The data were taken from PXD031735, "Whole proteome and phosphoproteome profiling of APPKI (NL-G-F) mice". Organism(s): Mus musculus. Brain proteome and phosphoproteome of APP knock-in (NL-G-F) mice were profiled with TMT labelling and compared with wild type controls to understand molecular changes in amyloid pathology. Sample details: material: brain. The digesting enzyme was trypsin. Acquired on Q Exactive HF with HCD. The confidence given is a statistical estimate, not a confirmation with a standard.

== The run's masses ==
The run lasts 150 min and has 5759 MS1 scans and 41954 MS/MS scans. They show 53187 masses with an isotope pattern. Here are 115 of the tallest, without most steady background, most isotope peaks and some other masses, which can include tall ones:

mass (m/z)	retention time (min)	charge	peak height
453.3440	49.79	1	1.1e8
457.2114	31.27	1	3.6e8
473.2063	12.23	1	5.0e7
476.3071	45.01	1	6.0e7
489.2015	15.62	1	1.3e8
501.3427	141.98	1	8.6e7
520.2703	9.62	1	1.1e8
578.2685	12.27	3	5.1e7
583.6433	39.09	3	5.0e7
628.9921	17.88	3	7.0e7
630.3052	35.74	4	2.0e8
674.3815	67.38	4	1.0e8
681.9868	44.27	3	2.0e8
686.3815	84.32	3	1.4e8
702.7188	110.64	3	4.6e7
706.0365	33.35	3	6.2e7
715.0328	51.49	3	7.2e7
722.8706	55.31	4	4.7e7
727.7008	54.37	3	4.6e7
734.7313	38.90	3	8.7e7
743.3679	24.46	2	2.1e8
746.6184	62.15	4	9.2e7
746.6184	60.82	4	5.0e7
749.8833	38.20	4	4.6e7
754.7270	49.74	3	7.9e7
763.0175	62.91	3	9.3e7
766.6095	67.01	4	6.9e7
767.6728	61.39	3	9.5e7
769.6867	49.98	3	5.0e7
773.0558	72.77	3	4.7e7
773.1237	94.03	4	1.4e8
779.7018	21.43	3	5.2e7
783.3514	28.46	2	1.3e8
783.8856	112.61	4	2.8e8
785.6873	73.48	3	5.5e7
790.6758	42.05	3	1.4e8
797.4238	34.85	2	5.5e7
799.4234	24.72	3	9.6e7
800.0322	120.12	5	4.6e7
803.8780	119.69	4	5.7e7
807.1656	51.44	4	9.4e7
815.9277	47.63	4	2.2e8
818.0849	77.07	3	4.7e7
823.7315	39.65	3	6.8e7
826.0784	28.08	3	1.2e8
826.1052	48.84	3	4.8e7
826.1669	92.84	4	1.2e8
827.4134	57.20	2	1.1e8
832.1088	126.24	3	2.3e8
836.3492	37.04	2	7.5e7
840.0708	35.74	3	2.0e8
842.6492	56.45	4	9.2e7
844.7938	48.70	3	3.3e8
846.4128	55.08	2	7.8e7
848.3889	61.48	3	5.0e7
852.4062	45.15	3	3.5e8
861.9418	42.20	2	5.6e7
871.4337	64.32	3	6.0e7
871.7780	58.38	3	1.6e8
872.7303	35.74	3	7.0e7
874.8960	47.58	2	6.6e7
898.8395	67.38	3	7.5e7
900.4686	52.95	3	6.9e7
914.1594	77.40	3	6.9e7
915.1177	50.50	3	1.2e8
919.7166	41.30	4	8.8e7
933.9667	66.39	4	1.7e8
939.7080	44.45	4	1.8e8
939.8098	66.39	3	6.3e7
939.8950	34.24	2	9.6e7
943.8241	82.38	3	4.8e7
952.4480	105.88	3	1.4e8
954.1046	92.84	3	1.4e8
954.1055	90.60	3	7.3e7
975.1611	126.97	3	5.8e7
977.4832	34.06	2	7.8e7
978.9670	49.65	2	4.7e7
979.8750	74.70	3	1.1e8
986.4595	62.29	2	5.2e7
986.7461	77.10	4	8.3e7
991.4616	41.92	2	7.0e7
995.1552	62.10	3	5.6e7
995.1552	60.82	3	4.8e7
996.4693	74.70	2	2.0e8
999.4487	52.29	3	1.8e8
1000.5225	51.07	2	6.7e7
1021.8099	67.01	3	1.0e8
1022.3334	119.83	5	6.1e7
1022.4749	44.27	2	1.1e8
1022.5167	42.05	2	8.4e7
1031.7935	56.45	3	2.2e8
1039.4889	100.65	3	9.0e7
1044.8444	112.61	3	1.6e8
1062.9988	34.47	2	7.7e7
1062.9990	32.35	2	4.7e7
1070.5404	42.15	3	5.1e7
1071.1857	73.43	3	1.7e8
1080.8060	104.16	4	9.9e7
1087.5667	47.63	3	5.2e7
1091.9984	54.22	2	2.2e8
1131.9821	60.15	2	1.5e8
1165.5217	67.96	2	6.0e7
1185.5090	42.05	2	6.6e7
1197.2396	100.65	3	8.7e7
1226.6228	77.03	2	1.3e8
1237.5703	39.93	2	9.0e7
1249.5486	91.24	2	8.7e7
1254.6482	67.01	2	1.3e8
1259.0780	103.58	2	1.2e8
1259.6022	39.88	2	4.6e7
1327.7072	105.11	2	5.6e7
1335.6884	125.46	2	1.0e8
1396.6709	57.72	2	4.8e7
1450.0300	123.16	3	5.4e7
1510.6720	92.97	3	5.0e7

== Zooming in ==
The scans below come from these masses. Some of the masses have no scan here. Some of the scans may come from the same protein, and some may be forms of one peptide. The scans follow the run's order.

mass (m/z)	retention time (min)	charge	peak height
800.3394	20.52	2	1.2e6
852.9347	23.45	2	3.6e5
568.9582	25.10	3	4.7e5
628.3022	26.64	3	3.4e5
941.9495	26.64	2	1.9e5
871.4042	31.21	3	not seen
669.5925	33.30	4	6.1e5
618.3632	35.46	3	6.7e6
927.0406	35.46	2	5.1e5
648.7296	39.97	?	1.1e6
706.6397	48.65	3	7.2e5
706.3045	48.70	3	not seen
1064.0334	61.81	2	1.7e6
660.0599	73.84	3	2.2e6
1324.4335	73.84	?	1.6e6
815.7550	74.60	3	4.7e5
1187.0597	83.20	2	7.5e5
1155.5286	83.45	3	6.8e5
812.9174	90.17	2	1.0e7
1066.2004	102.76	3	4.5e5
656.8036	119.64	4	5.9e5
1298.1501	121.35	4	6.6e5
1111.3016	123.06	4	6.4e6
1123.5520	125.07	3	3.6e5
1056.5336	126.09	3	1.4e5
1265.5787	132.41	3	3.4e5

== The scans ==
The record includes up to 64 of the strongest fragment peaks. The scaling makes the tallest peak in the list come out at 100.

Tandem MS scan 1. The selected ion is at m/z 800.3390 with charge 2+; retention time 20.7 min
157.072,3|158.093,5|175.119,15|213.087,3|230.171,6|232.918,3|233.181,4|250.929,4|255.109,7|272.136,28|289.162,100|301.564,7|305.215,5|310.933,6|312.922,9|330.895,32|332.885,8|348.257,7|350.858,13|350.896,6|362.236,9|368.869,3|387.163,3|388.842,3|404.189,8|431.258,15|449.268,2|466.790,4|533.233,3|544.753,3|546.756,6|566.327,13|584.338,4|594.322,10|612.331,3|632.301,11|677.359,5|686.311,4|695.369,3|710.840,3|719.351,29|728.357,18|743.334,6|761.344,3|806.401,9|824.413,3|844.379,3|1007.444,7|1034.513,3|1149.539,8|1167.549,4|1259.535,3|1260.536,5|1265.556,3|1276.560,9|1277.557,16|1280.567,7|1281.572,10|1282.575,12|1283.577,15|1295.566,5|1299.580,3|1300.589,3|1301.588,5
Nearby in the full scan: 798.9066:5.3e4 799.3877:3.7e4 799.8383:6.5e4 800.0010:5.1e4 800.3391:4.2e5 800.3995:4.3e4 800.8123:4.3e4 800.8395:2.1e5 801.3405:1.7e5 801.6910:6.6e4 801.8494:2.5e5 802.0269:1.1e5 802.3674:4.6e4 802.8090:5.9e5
ID: [TMTpro]-GS[Phospho]YM[Oxidation]EVEDNR
Chance of being right: 95%
Could also be: [TMTpro]-GSY[Phospho]M[Oxidation]EVEDNR (confidence 5%)
Localization is not certain.
Interpreted peaks, taking the likeliest candidate: 289.162 y(2), 272.136 y(2)-NH3, 431.258 b(2)-H3PO4, 175.119 y(1), 632.301 y(5), 594.322 b(3)-H3PO4, 362.236 b(1), 404.189 y(3), 1007.444 y(8)-CH4SO, 743.334 y(6)-H2O, 158.093 y(1)-NH3, 305.215 whole tag, 533.233 y(4), 761.344 y(6), 844.379 y(7)-CH4SO, 387.163 y(3)-NH3

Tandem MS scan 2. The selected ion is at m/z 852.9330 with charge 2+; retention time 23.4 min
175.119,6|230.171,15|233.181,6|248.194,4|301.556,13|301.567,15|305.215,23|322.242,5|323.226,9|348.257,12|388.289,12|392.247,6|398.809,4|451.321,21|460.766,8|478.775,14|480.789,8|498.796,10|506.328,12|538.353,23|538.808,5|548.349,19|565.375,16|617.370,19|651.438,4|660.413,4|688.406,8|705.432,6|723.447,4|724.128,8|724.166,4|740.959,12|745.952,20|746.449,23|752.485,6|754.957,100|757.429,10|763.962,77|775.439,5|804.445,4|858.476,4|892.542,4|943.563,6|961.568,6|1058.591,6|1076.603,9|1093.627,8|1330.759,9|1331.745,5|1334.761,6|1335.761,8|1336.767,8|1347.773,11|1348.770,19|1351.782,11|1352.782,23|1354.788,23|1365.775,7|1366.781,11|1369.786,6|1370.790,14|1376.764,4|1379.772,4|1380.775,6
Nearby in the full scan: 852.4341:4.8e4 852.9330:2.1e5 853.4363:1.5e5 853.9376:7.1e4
ID: [TMTpro]-SRS[Phospho]AS[Phospho]TISK[TMTpro]
Chance of being right: 65%
Could also be: [TMTpro]-SRS[Phospho]AST[Phospho]ISK[TMTpro] (confidence 25%)
Localization is not certain.
Interpreted peaks, taking the likeliest candidate: 538.353 y(2), 305.215 whole tag, 451.321 y(1), 617.370 b(3)-H3PO4, 548.349 b(2), 688.406 b(4)-H3PO4, 392.247 b(1), 752.485 y(4), 651.438 y(3), 892.542 y(6)-H3PO4

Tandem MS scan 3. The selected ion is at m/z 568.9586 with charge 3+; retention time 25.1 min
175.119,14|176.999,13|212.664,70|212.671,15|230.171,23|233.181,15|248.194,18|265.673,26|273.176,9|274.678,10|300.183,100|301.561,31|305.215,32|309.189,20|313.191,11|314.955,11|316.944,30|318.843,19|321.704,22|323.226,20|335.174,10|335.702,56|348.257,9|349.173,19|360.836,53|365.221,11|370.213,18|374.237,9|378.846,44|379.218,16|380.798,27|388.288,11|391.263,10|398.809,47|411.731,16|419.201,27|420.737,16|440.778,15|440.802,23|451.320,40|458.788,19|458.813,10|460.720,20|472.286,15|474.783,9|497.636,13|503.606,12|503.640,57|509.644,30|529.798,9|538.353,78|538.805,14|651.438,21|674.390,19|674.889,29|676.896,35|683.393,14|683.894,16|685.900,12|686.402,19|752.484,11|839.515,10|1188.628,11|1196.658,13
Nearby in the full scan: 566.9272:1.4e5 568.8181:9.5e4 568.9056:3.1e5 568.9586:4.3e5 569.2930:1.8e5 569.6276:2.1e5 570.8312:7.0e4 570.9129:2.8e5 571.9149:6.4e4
ID: [TMTpro]-S[Phospho]RS[Phospho]ASTISK[TMTpro]
Chance of being right: 80%
Could also be: [TMTpro]-S[Phospho]RSAS[Phospho]TISK[TMTpro] (confidence 5%); anything else (confidence 15%)
Localization is not certain.
Interpreted peaks, taking the likeliest candidate: 538.353 y(2), 451.320 y(1), 305.215 whole tag, 265.673 b(2)-H3PO4²⁺, 651.438 y(3), 349.173 b(3)-H3PO4²⁺, 752.484 y(4), 839.515 y(5)

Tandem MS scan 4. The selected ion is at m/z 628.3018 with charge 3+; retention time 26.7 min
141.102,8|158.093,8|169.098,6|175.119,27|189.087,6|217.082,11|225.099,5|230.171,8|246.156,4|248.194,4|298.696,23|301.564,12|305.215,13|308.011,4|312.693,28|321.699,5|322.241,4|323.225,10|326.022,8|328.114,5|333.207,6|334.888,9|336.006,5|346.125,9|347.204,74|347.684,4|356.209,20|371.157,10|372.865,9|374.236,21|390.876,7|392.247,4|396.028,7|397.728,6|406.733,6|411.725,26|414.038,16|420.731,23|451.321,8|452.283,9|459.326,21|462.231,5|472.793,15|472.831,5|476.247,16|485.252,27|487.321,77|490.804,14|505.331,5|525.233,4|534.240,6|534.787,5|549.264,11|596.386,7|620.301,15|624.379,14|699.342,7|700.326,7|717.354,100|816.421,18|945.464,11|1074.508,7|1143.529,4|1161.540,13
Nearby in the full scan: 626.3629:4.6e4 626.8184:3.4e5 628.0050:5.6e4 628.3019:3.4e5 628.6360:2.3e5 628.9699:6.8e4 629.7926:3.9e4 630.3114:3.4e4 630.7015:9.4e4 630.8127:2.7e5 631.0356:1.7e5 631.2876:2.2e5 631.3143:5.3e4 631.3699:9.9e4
ID: [TMTpro]-S[Phospho]LHSEEVPASDTAR
Chance of being right: 90%
Could also be: [TMTpro]-SLHS[Phospho]EEVPASDTAR (confidence 10%)
Localization is not certain.
Interpreted peaks, taking the likeliest candidate: 717.354 y(7), 487.321 b(2)-H3PO4, 347.204 y(3), 312.693 b(3)-H3PO4²⁺, 175.119 y(1), 485.252 b(6)-H3PO4²⁺, 420.731 b(5)-H3PO4²⁺, 356.209 b(4)-H3PO4²⁺, 816.421 y(8), 620.301 y(6), 624.379 b(3)-H3PO4, 1161.540 y(11), 305.215 whole tag, 549.264 y(5), 945.464 y(9), 217.082 int. SE, 371.157 int. PASD, 346.125 int. SEE, 141.102 int. PA-CO, 158.093 y(1)-NH3, 1074.508 y(10), 700.326 y(7)-NH3, 699.342 y(7)-H2O, 534.240 b(6)²⁺, 169.098 int. PA, 189.087 int. SE-CO, 225.099 int. HS, 534.787 b(7)-H3PO4²⁺, 328.114 int. SEE-H2O, 462.231 y(4), 1143.529 y(11)-H2O, 246.156 y(2), 525.233 b(6)-H2O²⁺

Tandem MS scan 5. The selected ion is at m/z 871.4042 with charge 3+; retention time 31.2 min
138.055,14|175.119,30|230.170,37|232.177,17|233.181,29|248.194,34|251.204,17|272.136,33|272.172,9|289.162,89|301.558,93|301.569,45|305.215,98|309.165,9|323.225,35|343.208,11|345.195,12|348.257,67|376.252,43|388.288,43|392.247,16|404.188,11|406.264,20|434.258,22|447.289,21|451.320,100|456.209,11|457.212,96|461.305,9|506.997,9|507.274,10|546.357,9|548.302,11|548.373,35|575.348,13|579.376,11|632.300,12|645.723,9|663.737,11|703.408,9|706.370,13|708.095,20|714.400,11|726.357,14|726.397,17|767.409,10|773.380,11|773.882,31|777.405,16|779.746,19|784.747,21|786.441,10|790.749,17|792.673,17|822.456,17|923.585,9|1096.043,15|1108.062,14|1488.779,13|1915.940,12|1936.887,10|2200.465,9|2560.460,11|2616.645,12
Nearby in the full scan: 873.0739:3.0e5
ID: [TMTpro]-AAQQT[Phospho]K[TMTpro]GS[Phospho]YM[Oxidation]EVEDNR selected as M+1
Chance of being right: 40%
Could also be: [TMTpro]-AAQQTK[TMTpro]GS[Phospho]Y[Phospho]M[Oxidation]EVEDNR selected as M+1 (confidence 30%); [TMTpro]-AAQQT[Phospho]K[TMTpro]GSY[Phospho]M[Oxidation]EVEDNR selected as M+1 (confidence 20%)
Localization is not certain.
Interpreted peaks, taking the likeliest candidate: 305.215 whole tag, 289.162 y(2), 348.257 a(1), 376.252 b(1), 272.136 y(2)-NH3, 175.119 y(1), 447.289 b(2), 575.348 b(3), 632.300 y(5), 404.188 y(3), 786.441 b(5)-H3PO4, 703.408 b(4)

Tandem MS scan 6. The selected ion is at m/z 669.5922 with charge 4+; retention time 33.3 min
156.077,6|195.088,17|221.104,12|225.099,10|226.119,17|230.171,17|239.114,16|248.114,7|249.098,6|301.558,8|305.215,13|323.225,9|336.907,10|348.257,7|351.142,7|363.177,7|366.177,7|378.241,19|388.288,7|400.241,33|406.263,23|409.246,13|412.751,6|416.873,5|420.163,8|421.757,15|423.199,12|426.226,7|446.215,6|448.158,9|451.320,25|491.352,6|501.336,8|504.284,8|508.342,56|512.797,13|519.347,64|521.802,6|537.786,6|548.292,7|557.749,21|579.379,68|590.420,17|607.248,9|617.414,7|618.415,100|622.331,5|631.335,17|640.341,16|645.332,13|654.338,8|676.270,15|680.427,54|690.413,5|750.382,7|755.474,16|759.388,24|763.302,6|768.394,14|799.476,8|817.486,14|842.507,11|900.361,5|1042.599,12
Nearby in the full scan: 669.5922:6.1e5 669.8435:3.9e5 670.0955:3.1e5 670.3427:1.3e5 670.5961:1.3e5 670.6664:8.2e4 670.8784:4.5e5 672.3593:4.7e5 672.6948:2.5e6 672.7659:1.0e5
ID: [TMTpro]-TLVHSSS[Phospho]DGHIDPQHTAGK[TMTpro]
Chance of being right: 55%
Could also be: [TMTpro]-TLVHSS[Phospho]SDGHIDPQHTAGK[TMTpro] (confidence 40%)
Localization is not certain.
Interpreted peaks, taking the likeliest candidate: 618.415 b(3), 579.379 y(3), 519.347 b(2), 508.342 y(2), 680.427 y(4), 400.241 y(5)-H2O²⁺, 451.320 y(1), 406.263 b(1), 378.241 b(4)²⁺, 195.088 int. GH, 226.119 int. PQ, 590.420 a(3), 239.114 int. HT, 755.474 b(4), 421.757 b(5)²⁺, 817.486 y(5), 768.394 b(12)-H3PO4²⁺, 409.246 y(5)²⁺, 512.797 y(7)-H2O²⁺, 305.215 whole tag, 423.199 int. DGHI, 1042.599 y(7), 221.104 int. HT-H2O, 842.507 b(5), 225.099 int. HS, 501.336 b(2)-H2O, 799.476 y(5)-H2O, 654.338 b(10)-H3PO4²⁺, 363.177 int. PQH, 366.177 int. HID, 491.352 a(2), 412.751 b(5)-H2O²⁺, 521.802 y(7)²⁺

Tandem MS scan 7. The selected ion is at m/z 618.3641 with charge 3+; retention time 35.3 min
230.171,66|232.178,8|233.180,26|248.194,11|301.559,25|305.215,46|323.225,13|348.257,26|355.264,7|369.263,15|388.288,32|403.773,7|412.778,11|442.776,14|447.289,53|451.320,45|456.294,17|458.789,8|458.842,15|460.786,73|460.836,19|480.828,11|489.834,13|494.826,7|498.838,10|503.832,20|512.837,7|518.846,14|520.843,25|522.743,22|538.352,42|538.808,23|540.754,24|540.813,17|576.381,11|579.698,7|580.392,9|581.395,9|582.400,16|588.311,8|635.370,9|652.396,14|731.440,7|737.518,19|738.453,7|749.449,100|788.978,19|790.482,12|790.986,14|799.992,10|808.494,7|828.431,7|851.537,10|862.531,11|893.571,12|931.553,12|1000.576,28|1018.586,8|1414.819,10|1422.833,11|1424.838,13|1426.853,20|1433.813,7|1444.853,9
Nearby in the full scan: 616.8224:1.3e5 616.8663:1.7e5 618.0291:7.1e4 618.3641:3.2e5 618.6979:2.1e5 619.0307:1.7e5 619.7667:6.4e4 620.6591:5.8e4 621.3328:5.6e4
ID: [TMTpro]-K[TMTpro]SS[Phospho]LPNSK[TMTpro]
Chance of being right: 90%
Could also be: [TMTpro]-K[TMTpro]S[Phospho]SLPNSK[TMTpro] (confidence 5%)
Localization is not certain.
Interpreted peaks, taking the likeliest candidate: 749.449 y(4), 447.289 b(3)-H3PO4²⁺, 305.215 whole tag, 451.320 y(1), 538.352 y(2), 503.832 b(4)-H3PO4²⁺, 737.518 b(1), 369.263 b(1)²⁺, 652.396 y(3), 931.553 y(6)-H3PO4, 893.571 b(3)-H3PO4, 862.531 y(5), 412.778 b(2)²⁺, 635.370 y(3)-NH3, 1018.586 y(7)-H3PO4, 403.773 b(2)-H2O²⁺, 731.440 y(4)-H2O

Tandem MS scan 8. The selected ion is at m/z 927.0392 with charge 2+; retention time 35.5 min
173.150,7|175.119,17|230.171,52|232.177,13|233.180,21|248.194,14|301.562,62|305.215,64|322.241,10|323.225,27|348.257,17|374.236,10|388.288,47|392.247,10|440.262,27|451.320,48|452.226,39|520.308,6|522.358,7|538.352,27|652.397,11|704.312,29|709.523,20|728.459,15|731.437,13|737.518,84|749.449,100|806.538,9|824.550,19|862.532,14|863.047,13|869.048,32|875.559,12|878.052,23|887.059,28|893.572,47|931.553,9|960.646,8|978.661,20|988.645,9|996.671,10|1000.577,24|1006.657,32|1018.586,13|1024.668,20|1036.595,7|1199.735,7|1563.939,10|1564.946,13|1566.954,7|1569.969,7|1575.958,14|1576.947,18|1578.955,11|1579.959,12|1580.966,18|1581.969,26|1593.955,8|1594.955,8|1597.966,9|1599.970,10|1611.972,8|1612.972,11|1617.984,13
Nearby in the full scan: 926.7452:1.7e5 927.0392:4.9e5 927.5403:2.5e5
Same neutral mass as scan 7, in a different charge state and at about the same time. Recurring here: that scan's b(1), y(1), y(2), y(3), y(4) and y(5).
ID: [TMTpro]-K[TMTpro]SS[Phospho]LPNSK[TMTpro]
Chance of being right: 99%
Interpreted peaks: 749.449 y(4), 737.518 b(1), 305.215 whole tag, 451.320 y(1), 893.572 b(3)-H3PO4, 1006.657 b(4)-H3PO4, 538.352 y(2), 878.052 prec-H3PO4²⁺, 709.523 a(1), 824.550 b(2), 862.532 y(5), 1018.586 y(7)-H3PO4, 731.437 y(4)-H2O, 652.397 y(3), 931.553 y(6)-H3PO4, 806.538 b(2)-H2O

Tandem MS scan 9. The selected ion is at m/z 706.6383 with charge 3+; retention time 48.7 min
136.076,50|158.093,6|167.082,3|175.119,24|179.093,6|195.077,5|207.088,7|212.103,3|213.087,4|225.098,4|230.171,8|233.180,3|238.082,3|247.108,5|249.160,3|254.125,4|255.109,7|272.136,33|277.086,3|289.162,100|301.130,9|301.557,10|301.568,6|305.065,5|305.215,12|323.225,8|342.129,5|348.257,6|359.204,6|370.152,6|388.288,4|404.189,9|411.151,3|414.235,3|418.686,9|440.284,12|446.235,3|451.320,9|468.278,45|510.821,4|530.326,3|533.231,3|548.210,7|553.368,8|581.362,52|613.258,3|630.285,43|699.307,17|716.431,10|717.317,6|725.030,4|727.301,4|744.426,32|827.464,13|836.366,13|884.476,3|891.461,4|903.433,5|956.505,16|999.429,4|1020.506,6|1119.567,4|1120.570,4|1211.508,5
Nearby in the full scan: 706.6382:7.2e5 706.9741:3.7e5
ID: [TMTpro]-YLYM[Oxidation]EYHS[Phospho]PEDNR selected as M+1
Chance of being right: 99%
Interpreted peaks: 289.162 y(2), 581.362 b(2), 136.076 imm(Y), 468.278 b(1), 630.285 y(5), 272.136 y(2)-NH3, 744.426 b(3), 175.119 y(1), 699.307 y(6)-H3PO4, 956.505 b(5)-CH4SO, 827.464 b(4)-CH4SO, 836.366 y(7)-H3PO4, 440.284 a(1), 305.215 whole tag, 716.431 a(3), 301.130 int. YH, 418.686 y(7)-H3PO4²⁺, 404.189 y(3), 553.368 a(2), 1020.506 b(5), 158.093 y(1)-NH3, 305.065 int. HS[Phospho], 342.129 int. PED, 999.429 y(8)-H3PO4, 891.461 b(4), 1120.570 b(6)-CH4SO isotope, 1119.567 b(6)-CH4SO, 613.258 y(5)-NH3, 277.086 int. M[Oxidation]E, 533.231 y(4)

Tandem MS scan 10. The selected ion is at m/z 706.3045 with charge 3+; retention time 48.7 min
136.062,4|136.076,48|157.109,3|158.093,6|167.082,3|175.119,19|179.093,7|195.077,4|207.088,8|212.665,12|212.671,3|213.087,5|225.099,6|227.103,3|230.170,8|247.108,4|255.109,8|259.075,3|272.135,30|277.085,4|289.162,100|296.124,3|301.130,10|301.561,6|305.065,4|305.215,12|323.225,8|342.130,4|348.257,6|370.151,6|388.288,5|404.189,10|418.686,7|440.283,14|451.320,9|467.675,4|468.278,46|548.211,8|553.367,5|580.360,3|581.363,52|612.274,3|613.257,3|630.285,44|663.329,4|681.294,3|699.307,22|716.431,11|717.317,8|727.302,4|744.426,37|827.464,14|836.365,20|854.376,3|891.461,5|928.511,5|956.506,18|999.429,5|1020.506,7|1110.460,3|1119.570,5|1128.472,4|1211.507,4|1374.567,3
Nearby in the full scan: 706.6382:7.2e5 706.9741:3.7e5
ID: [TMTpro]-YLYM[Oxidation]EYHS[Phospho]PEDNR
Chance of being right: 99%
Interpreted peaks: 289.162 y(2), 581.363 b(2), 136.076 imm(Y), 468.278 b(1), 630.285 y(5), 744.426 b(3), 272.135 y(2)-NH3, 699.307 y(6)-H3PO4, 836.365 y(7)-H3PO4, 175.119 y(1), 956.506 b(5)-CH4SO, 440.283 a(1), 827.464 b(4)-CH4SO, 305.215 whole tag, 716.431 a(3), 301.130 int. YH, 404.189 y(3), 418.686 y(7)-H3PO4²⁺, 1020.506 b(5), 158.093 y(1)-NH3, 999.429 y(8)-H3PO4, 1119.570 b(6)-CH4SO, 553.367 a(2), 891.461 b(4), 342.130 int. PED, 305.065 int. HS[Phospho], 277.085 int. M[Oxidation]E, 467.675 y(7)²⁺, 1128.472 y(9)-H3PO4, 613.257 y(5)-NH3, 227.103 int. PE, 157.109 y(1)-H2O, 612.274 y(5)-H2O, 259.075 int. M[Oxidation]E-H2O

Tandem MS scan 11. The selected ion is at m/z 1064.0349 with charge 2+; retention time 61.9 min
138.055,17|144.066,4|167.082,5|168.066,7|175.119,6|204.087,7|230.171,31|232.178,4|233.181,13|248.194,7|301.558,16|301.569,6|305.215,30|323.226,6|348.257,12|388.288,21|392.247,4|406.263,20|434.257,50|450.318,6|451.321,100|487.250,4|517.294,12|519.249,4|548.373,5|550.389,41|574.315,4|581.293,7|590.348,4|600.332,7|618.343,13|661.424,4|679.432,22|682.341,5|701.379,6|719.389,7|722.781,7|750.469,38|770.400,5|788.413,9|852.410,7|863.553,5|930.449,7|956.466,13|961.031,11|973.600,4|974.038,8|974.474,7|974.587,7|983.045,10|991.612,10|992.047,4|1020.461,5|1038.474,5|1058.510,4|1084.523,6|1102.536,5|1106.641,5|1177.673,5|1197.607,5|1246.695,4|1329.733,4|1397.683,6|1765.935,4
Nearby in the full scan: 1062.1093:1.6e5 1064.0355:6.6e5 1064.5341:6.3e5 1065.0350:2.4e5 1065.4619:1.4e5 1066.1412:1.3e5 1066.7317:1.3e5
ID: [TMTpro]-EM[Oxidation]TTS[Phospho]ADQIAEVK[TMTpro]
Chance of being right: 75%
Could also be: [TMTpro]-EM[Oxidation]TT[Phospho]SADQIAEVK[TMTpro] (confidence 20%)
Localization is not certain.
Interpreted peaks, taking the likeliest candidate: 451.321 y(1), 434.257 b(1), 550.389 y(2), 750.469 y(4), 305.215 whole tag, 679.432 y(3), 406.263 a(1), 618.343 b(3)-CH4SO, 517.294 b(2)-CH4SO, 991.612 y(6), 581.293 b(2), 719.389 b(4)-CH4SO, 852.410 b(5)-H3PO4, 974.587 y(6)-NH3, 682.341 b(3), 863.553 y(5), 1038.474 b(7)-H3PO4, 1177.673 y(8), 1106.641 y(7), 1246.695 y(9)-H3PO4, 973.600 y(6)-H2O, 661.424 y(3)-H2O

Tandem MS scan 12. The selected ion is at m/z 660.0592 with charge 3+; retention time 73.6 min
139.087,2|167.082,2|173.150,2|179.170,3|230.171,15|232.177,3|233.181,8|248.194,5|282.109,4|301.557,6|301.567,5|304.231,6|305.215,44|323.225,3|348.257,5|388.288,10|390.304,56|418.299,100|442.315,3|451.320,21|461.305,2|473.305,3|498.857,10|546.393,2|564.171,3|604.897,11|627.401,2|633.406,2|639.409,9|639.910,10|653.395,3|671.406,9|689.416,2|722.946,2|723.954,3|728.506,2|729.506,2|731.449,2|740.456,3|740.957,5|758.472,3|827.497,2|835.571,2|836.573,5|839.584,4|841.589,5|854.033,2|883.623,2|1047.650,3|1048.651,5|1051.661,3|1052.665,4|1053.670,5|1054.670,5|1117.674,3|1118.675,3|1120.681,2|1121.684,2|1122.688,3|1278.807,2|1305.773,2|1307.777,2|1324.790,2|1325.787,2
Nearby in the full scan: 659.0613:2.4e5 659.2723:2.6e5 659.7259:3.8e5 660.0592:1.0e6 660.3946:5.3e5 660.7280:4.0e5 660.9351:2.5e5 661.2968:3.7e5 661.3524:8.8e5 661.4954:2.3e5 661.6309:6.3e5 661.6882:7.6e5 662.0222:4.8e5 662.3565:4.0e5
ID: [TMTpro]-IPSS[Phospho]PDLK[TMTpro]K[TMTpro] selected as M+1
Chance of being right: 80%
Could also be: anything else (confidence 20%)
Interpreted peaks: 418.299 b(1), 390.304 a(1), 305.215 whole tag, 451.320 y(1), 604.897 y(5)²⁺, 498.857 y(3)²⁺, 639.910 y(6)-H3PO4²⁺ isotope, 671.406 b(4)-H3PO4, 639.409 y(6)-H3PO4²⁺, 758.472 int. PDLK[TMTpro], 442.315 y(2)²⁺, 564.171 int. PSS[Phospho]PD, 883.623 y(2), 546.393 int. LK[TMTpro], 731.449 y(8)-H3PO4²⁺

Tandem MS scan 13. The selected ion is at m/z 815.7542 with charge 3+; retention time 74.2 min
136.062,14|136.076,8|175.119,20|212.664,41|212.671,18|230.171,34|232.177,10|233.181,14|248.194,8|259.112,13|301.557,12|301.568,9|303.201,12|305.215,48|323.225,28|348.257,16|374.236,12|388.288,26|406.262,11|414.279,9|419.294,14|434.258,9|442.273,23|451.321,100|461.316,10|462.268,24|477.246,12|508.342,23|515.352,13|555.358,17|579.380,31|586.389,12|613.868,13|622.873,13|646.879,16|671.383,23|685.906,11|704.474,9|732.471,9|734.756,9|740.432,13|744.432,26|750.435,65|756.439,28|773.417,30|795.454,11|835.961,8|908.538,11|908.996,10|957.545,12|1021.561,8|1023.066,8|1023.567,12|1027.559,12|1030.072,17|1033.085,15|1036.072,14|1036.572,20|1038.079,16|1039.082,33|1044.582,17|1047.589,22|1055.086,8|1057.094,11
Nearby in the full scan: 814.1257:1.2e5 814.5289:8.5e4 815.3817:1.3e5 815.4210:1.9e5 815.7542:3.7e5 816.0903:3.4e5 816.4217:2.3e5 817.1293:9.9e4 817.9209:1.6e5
ID: [TMTpro]-RSALS[Phospho]SS[Phospho]LRDLSEAGK[TMTpro]
Chance of being right: 40%
Could also be: [TMTpro]-RSALS[Phospho]S[Phospho]SLRDLSEAGK[TMTpro] (confidence 25%); [TMTpro]-RSALSS[Phospho]S[Phospho]LRDLSEAGK[TMTpro] (confidence 25%)
Localization is not certain.
Interpreted peaks, taking the likeliest candidate: 451.321 y(1), 305.215 whole tag, 579.380 y(3), 508.342 y(2), 646.879 y(9)²⁺, 1023.567 y(7), 795.454 y(5), 908.538 y(6), 461.316 b(1), 704.474 a(4), 732.471 b(4)

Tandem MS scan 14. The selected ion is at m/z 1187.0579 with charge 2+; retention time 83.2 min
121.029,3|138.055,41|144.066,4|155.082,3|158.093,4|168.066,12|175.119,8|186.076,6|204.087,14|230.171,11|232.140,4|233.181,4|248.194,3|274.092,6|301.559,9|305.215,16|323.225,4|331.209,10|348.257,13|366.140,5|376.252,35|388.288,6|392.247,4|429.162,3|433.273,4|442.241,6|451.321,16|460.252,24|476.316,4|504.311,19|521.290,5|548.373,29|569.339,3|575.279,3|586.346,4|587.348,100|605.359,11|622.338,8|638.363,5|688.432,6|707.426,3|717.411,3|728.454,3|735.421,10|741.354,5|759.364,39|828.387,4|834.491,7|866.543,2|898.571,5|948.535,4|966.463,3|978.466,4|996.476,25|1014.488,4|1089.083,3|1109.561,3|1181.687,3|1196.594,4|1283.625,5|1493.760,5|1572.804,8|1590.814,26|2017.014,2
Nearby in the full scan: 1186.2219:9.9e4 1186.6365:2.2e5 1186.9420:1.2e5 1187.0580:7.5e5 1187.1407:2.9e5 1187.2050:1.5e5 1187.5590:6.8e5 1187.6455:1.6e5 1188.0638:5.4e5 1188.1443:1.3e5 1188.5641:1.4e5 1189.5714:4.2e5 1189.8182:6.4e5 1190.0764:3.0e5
ID: [TMTpro]-AQT[Phospho]PPISSLPAS[Phospho]PSDEVGR
Chance of being right: 98%
Interpreted peaks: 587.348 b(3)-H3PO4, 759.364 y(7), 376.252 b(1), 1590.814 y(16)-H3PO4, 996.476 y(10)-H3PO4, 460.252 y(4), 504.311 b(2), 305.215 whole tag, 348.257 a(1), 331.209 y(3), 175.119 y(1), 442.241 y(4)-H2O, 1283.625 y(13)-H3PO4, 741.354 y(7)-H2O, 1493.760 y(15)-H3PO4, 158.093 y(1)-NH3, 1196.594 y(12)-H3PO4, 828.387 y(8)-H3PO4, 476.316 a(2), 232.140 y(2), 575.279 y(5), 429.162 int. PSDE, 1109.561 y(11)-H3PO4, 1181.687 b(9)-H3PO4

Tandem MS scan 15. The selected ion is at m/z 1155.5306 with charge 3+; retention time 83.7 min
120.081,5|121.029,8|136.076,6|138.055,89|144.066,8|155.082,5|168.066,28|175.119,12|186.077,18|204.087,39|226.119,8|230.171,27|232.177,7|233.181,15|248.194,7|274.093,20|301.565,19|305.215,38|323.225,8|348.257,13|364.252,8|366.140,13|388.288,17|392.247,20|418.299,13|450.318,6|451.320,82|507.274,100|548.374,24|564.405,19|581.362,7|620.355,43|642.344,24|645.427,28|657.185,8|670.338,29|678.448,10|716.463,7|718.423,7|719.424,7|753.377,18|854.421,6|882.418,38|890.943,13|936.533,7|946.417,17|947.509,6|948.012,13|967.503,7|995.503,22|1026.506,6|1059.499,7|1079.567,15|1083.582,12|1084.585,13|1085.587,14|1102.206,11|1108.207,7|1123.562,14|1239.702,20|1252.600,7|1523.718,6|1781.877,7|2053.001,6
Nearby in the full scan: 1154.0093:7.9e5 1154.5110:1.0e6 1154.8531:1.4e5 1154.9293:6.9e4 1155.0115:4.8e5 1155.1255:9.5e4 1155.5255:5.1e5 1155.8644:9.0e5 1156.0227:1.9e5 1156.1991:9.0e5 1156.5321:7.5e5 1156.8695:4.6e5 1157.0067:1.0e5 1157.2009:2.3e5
ID: [TMTpro]-SDYM[Oxidation]EIQEGVNNS[Phospho]NEDFREENLK[TMTpro]
Chance of being right: 99%
Interpreted peaks: 507.274 b(2), 451.320 y(1), 620.355 y(7)²⁺, 882.418 b(5)-CH4SO, 305.215 whole tag, 670.338 b(3), 642.344 a(3), 995.503 b(6)-CH4SO, 392.247 b(1), 1239.702 y(7), 564.405 y(2), 753.377 b(4)-CH4SO, 946.417 b(5), 1123.562 b(7)-CH4SO, 890.943 y(12)-H3PO4²⁺, 678.448 y(3), 364.252 a(1), 1252.600 b(8)-CH4SO, 936.533 y(5), 1059.499 b(6), 136.076 imm(Y), 120.081 imm(F)

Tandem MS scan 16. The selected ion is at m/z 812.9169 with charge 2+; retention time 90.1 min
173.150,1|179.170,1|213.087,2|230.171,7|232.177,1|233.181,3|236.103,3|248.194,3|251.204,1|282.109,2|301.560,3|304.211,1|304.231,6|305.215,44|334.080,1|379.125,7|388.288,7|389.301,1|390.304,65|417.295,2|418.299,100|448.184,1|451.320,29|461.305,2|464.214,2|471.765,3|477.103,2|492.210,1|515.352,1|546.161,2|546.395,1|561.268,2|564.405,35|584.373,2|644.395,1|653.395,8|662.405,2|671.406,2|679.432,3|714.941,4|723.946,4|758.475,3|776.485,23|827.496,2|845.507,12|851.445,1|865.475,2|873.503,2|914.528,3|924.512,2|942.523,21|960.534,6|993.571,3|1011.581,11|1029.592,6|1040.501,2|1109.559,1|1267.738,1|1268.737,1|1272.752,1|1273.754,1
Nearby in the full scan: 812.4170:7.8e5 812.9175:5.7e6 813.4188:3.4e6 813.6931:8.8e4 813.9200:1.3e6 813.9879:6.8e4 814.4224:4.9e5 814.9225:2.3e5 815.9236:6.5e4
ID: [TMTpro]-IPS[Phospho]S[Phospho]PDLK[TMTpro]
Chance of being right: 99%
Interpreted peaks: 418.299 b(1), 390.304 a(1), 305.215 whole tag, 564.405 y(2), 451.320 y(1), 776.485 y(4), 845.507 y(5)-H3PO4, 679.432 y(3), 758.475 y(4)-H2O, 662.405 y(3)-NH3, 584.373 b(3)-H3PO4, 213.087 int. PD, 1109.559 y(7)-H3PO4, 515.352 b(2), 546.395 y(2)-H2O

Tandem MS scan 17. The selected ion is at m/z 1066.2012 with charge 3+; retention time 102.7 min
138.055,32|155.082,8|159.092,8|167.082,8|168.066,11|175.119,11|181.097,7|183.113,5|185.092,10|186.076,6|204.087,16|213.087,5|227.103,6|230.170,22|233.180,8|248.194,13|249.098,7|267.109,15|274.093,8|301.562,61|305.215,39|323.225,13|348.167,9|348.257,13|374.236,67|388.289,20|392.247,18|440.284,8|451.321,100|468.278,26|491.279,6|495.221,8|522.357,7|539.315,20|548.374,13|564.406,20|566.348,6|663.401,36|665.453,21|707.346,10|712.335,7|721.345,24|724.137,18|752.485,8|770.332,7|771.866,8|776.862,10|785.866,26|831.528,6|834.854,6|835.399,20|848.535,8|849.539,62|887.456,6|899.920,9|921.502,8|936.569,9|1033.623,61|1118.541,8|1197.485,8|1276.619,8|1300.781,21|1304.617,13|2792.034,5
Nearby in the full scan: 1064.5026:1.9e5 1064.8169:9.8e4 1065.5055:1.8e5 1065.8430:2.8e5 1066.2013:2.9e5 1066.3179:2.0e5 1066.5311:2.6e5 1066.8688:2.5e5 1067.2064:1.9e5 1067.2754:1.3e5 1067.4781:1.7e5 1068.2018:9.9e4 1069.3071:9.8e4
ID: [TMTpro]-SPGSGS[Phospho]QSSGWHEVEPGLPSPSTLK[TMTpro]
Chance of being right: 40%
Could also be: [TMTpro]-S[Phospho]PGSGSQSSGWHEVEPGLPSPSTLK[TMTpro] (confidence 20%); [TMTpro]-SPGS[Phospho]GSQSSGWHEVEPGLPSPSTLK[TMTpro] (confidence 20%); [TMTpro]-SPGSGSQSS[Phospho]GWHEVEPGLPSPSTLK[TMTpro] (confidence 10%)
Localization is not certain.
Interpreted peaks, taking the likeliest candidate: 451.321 y(1), 849.539 y(5), 1033.623 y(7), 305.215 whole tag, 785.866 b(13)-H3PO4²⁺, 721.345 b(12)-H3PO4²⁺, 665.453 y(3), 1300.781 y(10), 835.399 b(14)-H3PO4²⁺, 564.406 y(2), 392.247 b(1), 267.109 int. HE, 1304.617 b(11)-H3PO4, 185.092 int. PS, 936.569 y(6), 899.920 b(15)-H3PO4²⁺, 155.082 int. PG, 167.082 int. PS-H2O, 1118.541 b(10)-H3PO4, 752.485 y(4), 495.221 int. HEVE, 159.092 imm(W), 249.098 int. HE-H2O, 770.332 b(12)²⁺, 834.854 b(13)²⁺, 227.103 int. EP, 831.528 y(5)-H2O, 887.456 b(7)-H3PO4

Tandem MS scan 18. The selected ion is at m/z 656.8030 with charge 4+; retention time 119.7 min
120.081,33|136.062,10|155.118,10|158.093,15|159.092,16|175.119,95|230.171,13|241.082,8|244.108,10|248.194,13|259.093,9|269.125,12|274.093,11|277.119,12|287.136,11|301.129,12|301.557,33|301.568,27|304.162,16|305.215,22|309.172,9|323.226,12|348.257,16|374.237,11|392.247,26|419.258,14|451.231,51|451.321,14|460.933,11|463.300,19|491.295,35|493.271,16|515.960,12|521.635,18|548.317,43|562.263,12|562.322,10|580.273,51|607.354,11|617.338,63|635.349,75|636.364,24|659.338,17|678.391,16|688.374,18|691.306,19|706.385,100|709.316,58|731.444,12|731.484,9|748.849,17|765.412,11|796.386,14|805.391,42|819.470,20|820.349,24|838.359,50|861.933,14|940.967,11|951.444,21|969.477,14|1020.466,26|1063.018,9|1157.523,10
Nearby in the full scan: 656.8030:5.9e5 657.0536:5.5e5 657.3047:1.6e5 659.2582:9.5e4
ID: [TMTpro]-WGSALLS[Phospho]RNHS[Phospho]LEEEFER
Chance of being right: 99%
Interpreted peaks: 706.385 b(4), 175.119 y(1), 635.349 b(3), 617.338 b(3)-H2O, 709.316 y(5), 451.231 y(3), 580.273 y(4), 838.359 y(6), 548.317 b(2), 491.295 b(1), 120.081 imm(F), 1020.466 y(8)-H3PO4, 636.364 b(9)-H3PO4²⁺, 820.349 y(6)-H2O, 305.215 whole tag, 951.444 y(7), 819.470 b(5), 691.306 y(5)-H2O, 463.300 a(1), 688.374 b(4)-H2O, 159.092 imm(W), 678.391 a(4), 304.162 y(2), 158.093 y(1)-NH3, 562.263 y(4)-H2O, 277.119 int. EF, 607.354 a(3), 287.136 y(2)-NH3, 1157.523 y(9)-H3PO4, 259.093 int. EE, 241.082 int. EE-H2O

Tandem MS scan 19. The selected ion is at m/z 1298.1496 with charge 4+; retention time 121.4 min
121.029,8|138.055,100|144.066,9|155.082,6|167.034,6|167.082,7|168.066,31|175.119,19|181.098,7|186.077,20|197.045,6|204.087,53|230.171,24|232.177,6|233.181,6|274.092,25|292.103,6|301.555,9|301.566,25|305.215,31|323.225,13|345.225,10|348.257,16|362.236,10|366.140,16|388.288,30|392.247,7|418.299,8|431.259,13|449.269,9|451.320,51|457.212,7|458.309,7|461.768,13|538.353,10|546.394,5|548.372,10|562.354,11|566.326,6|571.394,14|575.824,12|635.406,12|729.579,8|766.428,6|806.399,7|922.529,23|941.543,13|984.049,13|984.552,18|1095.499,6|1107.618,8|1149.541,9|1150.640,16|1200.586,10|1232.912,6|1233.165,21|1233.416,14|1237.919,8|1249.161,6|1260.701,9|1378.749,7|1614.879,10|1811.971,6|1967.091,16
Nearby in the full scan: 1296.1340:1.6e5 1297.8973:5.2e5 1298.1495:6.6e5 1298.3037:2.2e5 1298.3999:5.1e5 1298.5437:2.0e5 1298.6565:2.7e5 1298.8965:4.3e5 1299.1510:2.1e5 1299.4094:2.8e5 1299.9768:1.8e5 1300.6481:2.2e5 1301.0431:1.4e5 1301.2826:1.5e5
ID: [TMTpro]-GS[Phospho]Y[Phospho]M[Oxidation]EVEDNRSQVETEDLILK[TMTpro]PGVVHVIDIDRGEEK[TMTpro] selected as M+2
Chance of being right: 25%
Could also be: [TMTpro]-GS[Phospho]YM[Oxidation]EVEDNRS[Phospho]QVETEDLILK[TMTpro]PGVVHVIDIDRGEEK[TMTpro] selected as M+2 (confidence 15%); [TMTpro]-GSY[Phospho]M[Oxidation]EVEDN[Deamidated]RS[Phospho]QVETEDLILK[TMTpro]PGVVHVIDIDRGEEK[TMTpro] selected as M+1 (confidence 10%); [TMTpro]-GSY[Phospho]M[Oxidation]EVEDNRS[Phospho]QVETEDLILK[TMTpro]PGVVHVIDIDRGEEK[TMTpro] selected as M+2 (confidence 10%); anything else (confidence 40%)
Interpreted peaks, taking the likeliest candidate: 451.320 y(1), 305.215 whole tag, 922.529 y(5), 984.552 y(15)²⁺ isotope, 1150.640 y(7), 1967.091 y(15), 461.768 y(5)²⁺, 984.049 y(15)²⁺, 431.259 b(2)-H3PO4, 575.824 y(7)²⁺, 562.354 y(2)-H2O, 362.236 b(1), 1614.879 y(11), 1378.749 y(9), 766.428 y(4)

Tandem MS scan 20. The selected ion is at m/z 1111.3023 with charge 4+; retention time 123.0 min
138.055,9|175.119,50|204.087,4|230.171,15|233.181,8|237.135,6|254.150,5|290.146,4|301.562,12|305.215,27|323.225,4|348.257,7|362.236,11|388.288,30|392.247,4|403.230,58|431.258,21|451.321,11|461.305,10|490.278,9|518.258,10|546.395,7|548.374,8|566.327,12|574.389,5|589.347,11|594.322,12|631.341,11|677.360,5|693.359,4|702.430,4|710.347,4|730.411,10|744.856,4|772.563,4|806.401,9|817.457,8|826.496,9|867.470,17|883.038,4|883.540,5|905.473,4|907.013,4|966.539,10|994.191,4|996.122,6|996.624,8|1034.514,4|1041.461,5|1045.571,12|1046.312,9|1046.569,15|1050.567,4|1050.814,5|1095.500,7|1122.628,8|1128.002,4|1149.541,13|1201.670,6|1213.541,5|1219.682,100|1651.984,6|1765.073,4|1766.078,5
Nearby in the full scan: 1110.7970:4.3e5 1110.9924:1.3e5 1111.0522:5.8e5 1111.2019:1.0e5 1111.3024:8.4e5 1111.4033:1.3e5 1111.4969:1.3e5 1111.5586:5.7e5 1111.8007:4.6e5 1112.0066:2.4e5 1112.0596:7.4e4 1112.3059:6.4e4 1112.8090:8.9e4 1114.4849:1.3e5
ID: [TMTpro]-GS[Phospho]YM[Oxidation]EVEDNRS[Phospho]QVETEDLILK[TMTpro]PGVVHVIDIDR selected as M+2
Chance of being right: 60%
Could also be: [TMTpro]-GS[Phospho]YM[Oxidation]EVEDNRSQVET[Phospho]EDLILK[TMTpro]PGVVHVIDIDR selected as M+2 (confidence 40%)
Localization is not certain.
Interpreted peaks, taking the likeliest candidate: 1219.682 y(11), 403.230 y(3), 175.119 y(1), 305.215 whole tag, 431.258 b(2)-H3PO4, 867.470 y(7), 594.322 b(3)-H3PO4, 362.236 b(1), 631.341 y(5), 589.347 int. PGVVHV, 966.539 y(8), 730.411 y(6), 518.258 y(4), 490.278 int. PGVVH, 826.496 y(12)²⁺, 996.624 y(15)²⁺ isotope, 1122.628 y(10), 546.395 int. LK[TMTpro], 237.135 int. VH, 1651.984 y(12), 996.122 y(15)²⁺, 1201.670 y(11)-H2O, 883.540 y(13)²⁺ isotope, 254.150 int. PGV, 1766.078 y(13) isotope, 1213.541 b(8)-H3PO4, 883.038 y(13)²⁺, 772.563 int. LILK[TMTpro], 290.146 y(2), 1765.073 y(13)

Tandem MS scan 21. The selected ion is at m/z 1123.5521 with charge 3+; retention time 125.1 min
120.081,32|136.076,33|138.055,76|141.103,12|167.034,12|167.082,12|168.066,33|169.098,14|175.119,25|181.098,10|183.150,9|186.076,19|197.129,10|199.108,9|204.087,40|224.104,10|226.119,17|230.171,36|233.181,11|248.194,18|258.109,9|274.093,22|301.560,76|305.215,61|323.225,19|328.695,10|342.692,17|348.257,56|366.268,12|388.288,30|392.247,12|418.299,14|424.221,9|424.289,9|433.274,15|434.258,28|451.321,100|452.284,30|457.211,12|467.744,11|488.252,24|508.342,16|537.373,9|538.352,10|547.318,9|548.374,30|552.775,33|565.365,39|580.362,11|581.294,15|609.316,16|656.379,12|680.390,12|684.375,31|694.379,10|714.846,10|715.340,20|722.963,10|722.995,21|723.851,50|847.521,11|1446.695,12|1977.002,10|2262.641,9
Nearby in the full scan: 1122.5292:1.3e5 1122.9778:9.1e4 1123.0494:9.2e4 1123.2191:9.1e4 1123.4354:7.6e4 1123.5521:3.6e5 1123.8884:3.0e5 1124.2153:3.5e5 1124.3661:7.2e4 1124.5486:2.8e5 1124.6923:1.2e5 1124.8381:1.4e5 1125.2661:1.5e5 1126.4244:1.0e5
ID: [TMTpro]-QNHYQELNDILSLGNFTES[Phospho]TDGGK[TMTpro]
Chance of being right: 40%
Could also be: [TMTpro]-QNHYQELNDILSLGNFTEST[Phospho]DGGK[TMTpro] (confidence 25%); [TMTpro]-QNHYQELNDILS[Phospho]LGNFTESTDGGK[TMTpro] (confidence 20%); [TMTpro]-QNHYQELNDILSLGNFT[Phospho]ESTDGGK[TMTpro] (confidence 15%)
Localization is not certain.
Interpreted peaks, taking the likeliest candidate: 451.321 y(1), 305.215 whole tag, 723.851 b(9)²⁺, 565.365 y(3), 136.076 imm(Y), 552.775 b(6)²⁺, 120.081 imm(F), 684.375 b(3), 488.252 b(5)²⁺, 715.340 b(9)-NH3²⁺, 342.692 b(3)²⁺, 508.342 y(2), 609.316 b(7)²⁺, 433.274 b(1), 680.390 y(4), 656.379 a(3), 1446.695 b(9), 714.846 b(9)-H2O²⁺, 547.318 b(2), 424.221 b(4)²⁺

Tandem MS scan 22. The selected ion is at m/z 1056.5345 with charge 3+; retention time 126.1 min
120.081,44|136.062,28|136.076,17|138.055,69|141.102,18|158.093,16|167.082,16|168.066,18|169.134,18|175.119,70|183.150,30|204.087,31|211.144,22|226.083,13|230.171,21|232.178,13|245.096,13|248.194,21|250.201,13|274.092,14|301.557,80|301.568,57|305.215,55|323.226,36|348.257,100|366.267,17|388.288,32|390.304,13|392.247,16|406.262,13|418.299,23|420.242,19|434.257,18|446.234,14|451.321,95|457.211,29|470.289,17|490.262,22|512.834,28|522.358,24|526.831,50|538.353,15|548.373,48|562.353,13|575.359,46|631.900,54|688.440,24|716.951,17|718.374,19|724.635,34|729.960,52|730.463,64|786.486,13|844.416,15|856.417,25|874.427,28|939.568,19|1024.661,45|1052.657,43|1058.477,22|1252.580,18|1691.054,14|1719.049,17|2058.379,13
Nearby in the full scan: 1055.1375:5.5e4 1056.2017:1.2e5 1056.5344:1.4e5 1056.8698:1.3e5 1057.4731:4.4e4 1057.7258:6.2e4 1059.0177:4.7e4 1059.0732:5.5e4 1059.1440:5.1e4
ID: [TMTpro]-LRVEHLPLLT[Phospho]IEPPSDSS[Phospho]VELSDR selected as M+1
Chance of being right: 35%
Could also be: [TMTpro]-LRVEHLPLLTIEPPS[Phospho]DSS[Phospho]VELSDR selected as M+1 (confidence 30%); [TMTpro]-LRVEHLPLLT[Phospho]IEPPSDS[Phospho]SVELSDR selected as M+1 (confidence 15%); [TMTpro]-LRVEHLPLLTIEPPS[Phospho]DS[Phospho]SVELSDR selected as M+1 (confidence 15%)
Localization is not certain.
Interpreted peaks, taking the likeliest candidate: 175.119 y(1), 730.463 b(10)-H3PO4²⁺ isotope, 305.215 whole tag, 631.900 b(8)²⁺, 729.960 b(10)-H3PO4²⁺, 526.831 b(6)²⁺, 575.359 b(7)²⁺, 1024.661 a(6), 1052.657 b(6), 874.427 y(8)-H3PO4, 688.440 b(9)²⁺, 418.299 b(1), 490.262 y(4), 939.568 b(5), 718.374 y(6), 470.289 b(5)²⁺, 158.093 y(1)-NH3, 390.304 a(1)

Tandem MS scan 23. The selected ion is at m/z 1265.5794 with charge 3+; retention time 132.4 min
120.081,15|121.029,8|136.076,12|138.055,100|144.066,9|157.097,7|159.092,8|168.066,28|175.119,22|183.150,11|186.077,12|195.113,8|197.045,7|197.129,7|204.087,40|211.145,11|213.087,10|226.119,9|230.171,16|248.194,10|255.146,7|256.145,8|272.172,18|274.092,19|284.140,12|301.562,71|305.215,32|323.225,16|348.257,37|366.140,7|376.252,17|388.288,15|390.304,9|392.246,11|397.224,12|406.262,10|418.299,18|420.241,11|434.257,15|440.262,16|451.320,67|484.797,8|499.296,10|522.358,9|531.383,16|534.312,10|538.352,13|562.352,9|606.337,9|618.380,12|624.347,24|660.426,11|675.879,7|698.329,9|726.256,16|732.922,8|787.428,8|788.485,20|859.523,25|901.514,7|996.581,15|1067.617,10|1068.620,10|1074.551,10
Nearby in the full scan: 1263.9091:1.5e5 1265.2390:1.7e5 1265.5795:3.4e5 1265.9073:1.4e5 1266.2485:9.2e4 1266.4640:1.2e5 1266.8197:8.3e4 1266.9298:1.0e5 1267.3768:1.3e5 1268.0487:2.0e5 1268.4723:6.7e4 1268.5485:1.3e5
ID: [TMTpro]-LLEQAHAPWLWDAWGPDS[Phospho]PSDSSAS[Phospho]PSPAPR selected as M+2
Chance of being right: 15%
Could also be: [TMTpro]-LLEQAHAPWLWDAWGPDSPSDSS[Phospho]AS[Phospho]PSPAPR selected as M+2 (confidence 15%); [TMTpro]-LLEQAHAPWLWDAWGPDSPSDS[Phospho]SAS[Phospho]PSPAPR selected as M+2 (confidence 15%); [TMTpro]-LLEQAHAPWLWDAWGPDS[Phospho]PS[Phospho]DSSASPSPAPR selected as M+2 (confidence 10%); anything else (confidence 45%)
Localization is not certain.
Interpreted peaks, taking the likeliest candidate: 305.215 whole tag, 859.523 b(5), 624.347 y(6), 175.119 y(1), 788.485 b(4), 418.299 b(1), 272.172 y(2), 531.383 b(2), 440.262 y(4), 996.581 b(6), 397.224 int. PWL, 660.426 b(3), 1068.620 b(7) isotope, 1067.617 b(7), 534.312 b(7)²⁺, 390.304 a(1), 606.337 y(6)-H2O, 698.329 int. PWLWD, 159.092 imm(W), 255.146 y(2)-NH3, 675.879 b(9)²⁺

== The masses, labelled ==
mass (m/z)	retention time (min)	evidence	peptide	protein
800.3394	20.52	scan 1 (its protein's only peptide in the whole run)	[TMTpro]-GS[Phospho]YM[Oxidation]EVEDNR (site uncertain)	Aqp4 (rests on one peptide)
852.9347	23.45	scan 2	[TMTpro]-SRS[Phospho]AS[Phospho]TISK[TMTpro] (site uncertain)	Kcna2
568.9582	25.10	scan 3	[TMTpro]-S[Phospho]RS[Phospho]ASTISK[TMTpro] (site uncertain)	Kcna2
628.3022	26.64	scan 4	[TMTpro]-S[Phospho]LHSEEVPASDTAR (site uncertain)	Iqsec1
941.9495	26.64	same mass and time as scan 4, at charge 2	[TMTpro]-S[Phospho]LHSEEVPASDTAR (site uncertain)	Iqsec1
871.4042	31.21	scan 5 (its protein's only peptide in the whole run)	[TMTpro]-AAQQT[Phospho]K[TMTpro]GS[Phospho]YM[Oxidation]EVEDNR selected as M+1 (site uncertain)	Aqp4 (rests on one peptide)
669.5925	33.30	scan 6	[TMTpro]-TLVHSSS[Phospho]DGHIDPQHTAGK[TMTpro] (site uncertain)	Tab3
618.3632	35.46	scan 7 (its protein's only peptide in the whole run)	[TMTpro]-K[TMTpro]SS[Phospho]LPNSK[TMTpro] (site uncertain)	Ptprd (rests on one peptide)
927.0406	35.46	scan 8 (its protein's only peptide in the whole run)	[TMTpro]-K[TMTpro]SS[Phospho]LPNSK[TMTpro]	Ptprd (rests on one peptide)
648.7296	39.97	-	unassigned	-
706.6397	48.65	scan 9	[TMTpro]-YLYM[Oxidation]EYHS[Phospho]PEDNR selected as M+1	Tab3
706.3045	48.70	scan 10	[TMTpro]-YLYM[Oxidation]EYHS[Phospho]PEDNR	Tab3
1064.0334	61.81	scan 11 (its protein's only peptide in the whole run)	[TMTpro]-EM[Oxidation]TTS[Phospho]ADQIAEVK[TMTpro] (site uncertain)	Ssh2 (rests on one peptide)
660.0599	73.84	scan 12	[TMTpro]-IPSS[Phospho]PDLK[TMTpro]K[TMTpro] selected as M+1 (uncertain)	Kcna2, if the peptide is right
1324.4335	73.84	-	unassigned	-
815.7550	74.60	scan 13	[TMTpro]-RSALS[Phospho]SS[Phospho]LRDLSEAGK[TMTpro] (site uncertain)	Iqsec1
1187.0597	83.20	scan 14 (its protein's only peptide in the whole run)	[TMTpro]-AQT[Phospho]PPISSLPAS[Phospho]PSDEVGR	Herc1 (rests on one peptide)
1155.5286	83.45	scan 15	[TMTpro]-SDYM[Oxidation]EIQEGVNNS[Phospho]NEDFREENLK[TMTpro]	Kcna2
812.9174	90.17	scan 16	[TMTpro]-IPS[Phospho]S[Phospho]PDLK[TMTpro]	Kcna2
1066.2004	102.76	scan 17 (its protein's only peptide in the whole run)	[TMTpro]-SPGSGS[Phospho]QSSGWHEVEPGLPSPSTLK[TMTpro] (site uncertain)	Nfia (rests on one peptide)
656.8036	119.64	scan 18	[TMTpro]-WGSALLS[Phospho]RNHS[Phospho]LEEEFER	Pex5l
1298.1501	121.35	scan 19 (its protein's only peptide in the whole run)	[TMTpro]-GS[Phospho]Y[Phospho]M[Oxidation]EVEDNRSQVETEDLILK[TMTpro]PGVVHVIDIDRGEEK[TMTpro] selected as M+2 (only a guess)	Aqp4, if the peptide is right (rests on one peptide)
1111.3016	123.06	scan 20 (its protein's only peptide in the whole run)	[TMTpro]-GS[Phospho]YM[Oxidation]EVEDNRS[Phospho]QVETEDLILK[TMTpro]PGVVHVIDIDR selected as M+2 (site uncertain)	Aqp4 (rests on one peptide)
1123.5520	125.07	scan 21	[TMTpro]-QNHYQELNDILSLGNFTES[Phospho]TDGGK[TMTpro] (site uncertain)	Gabbr2
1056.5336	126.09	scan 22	[TMTpro]-LRVEHLPLLT[Phospho]IEPPSDSS[Phospho]VELSDR selected as M+1 (site uncertain)	Iqsec1
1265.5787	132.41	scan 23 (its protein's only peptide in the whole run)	[TMTpro]-LLEQAHAPWLWDAWGPDS[Phospho]PSDSSAS[Phospho]PSPAPR selected as M+2 (only a guess)	Ccsap, if the peptide is right (rests on one peptide)

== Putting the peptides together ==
- Scans 1, 5 and 20: 3 peptides of Aquaporin-4 (Aqp4, P55088). These scans cover residues 269-306 of its 323 residues. Scan 19 may belong here too.
- Scans 2, 3, 15 and 16: 3 peptides of Potassium voltage-gated channel subfamily A member 2 (Kcna2, P63141). These scans cover residues 438-445 and 447-478 of its 499 residues. Scan 12 may belong here too.
- Scans 4, 13 and 22: 3 peptides of IQ motif and SEC7 domain-containing protein 1 (Iqsec1, Q8R0S2). These scans cover residues 260-273, 370-393 and 917-932 of its 961 residues.
- Scans 6, 9 and 10: 2 peptides of TGF-beta-activated kinase 1 and MAP3K7-binding protein 3 (Tab3, Q571K4). These scans cover residues 53-65 and 97-115 of its 716 residues.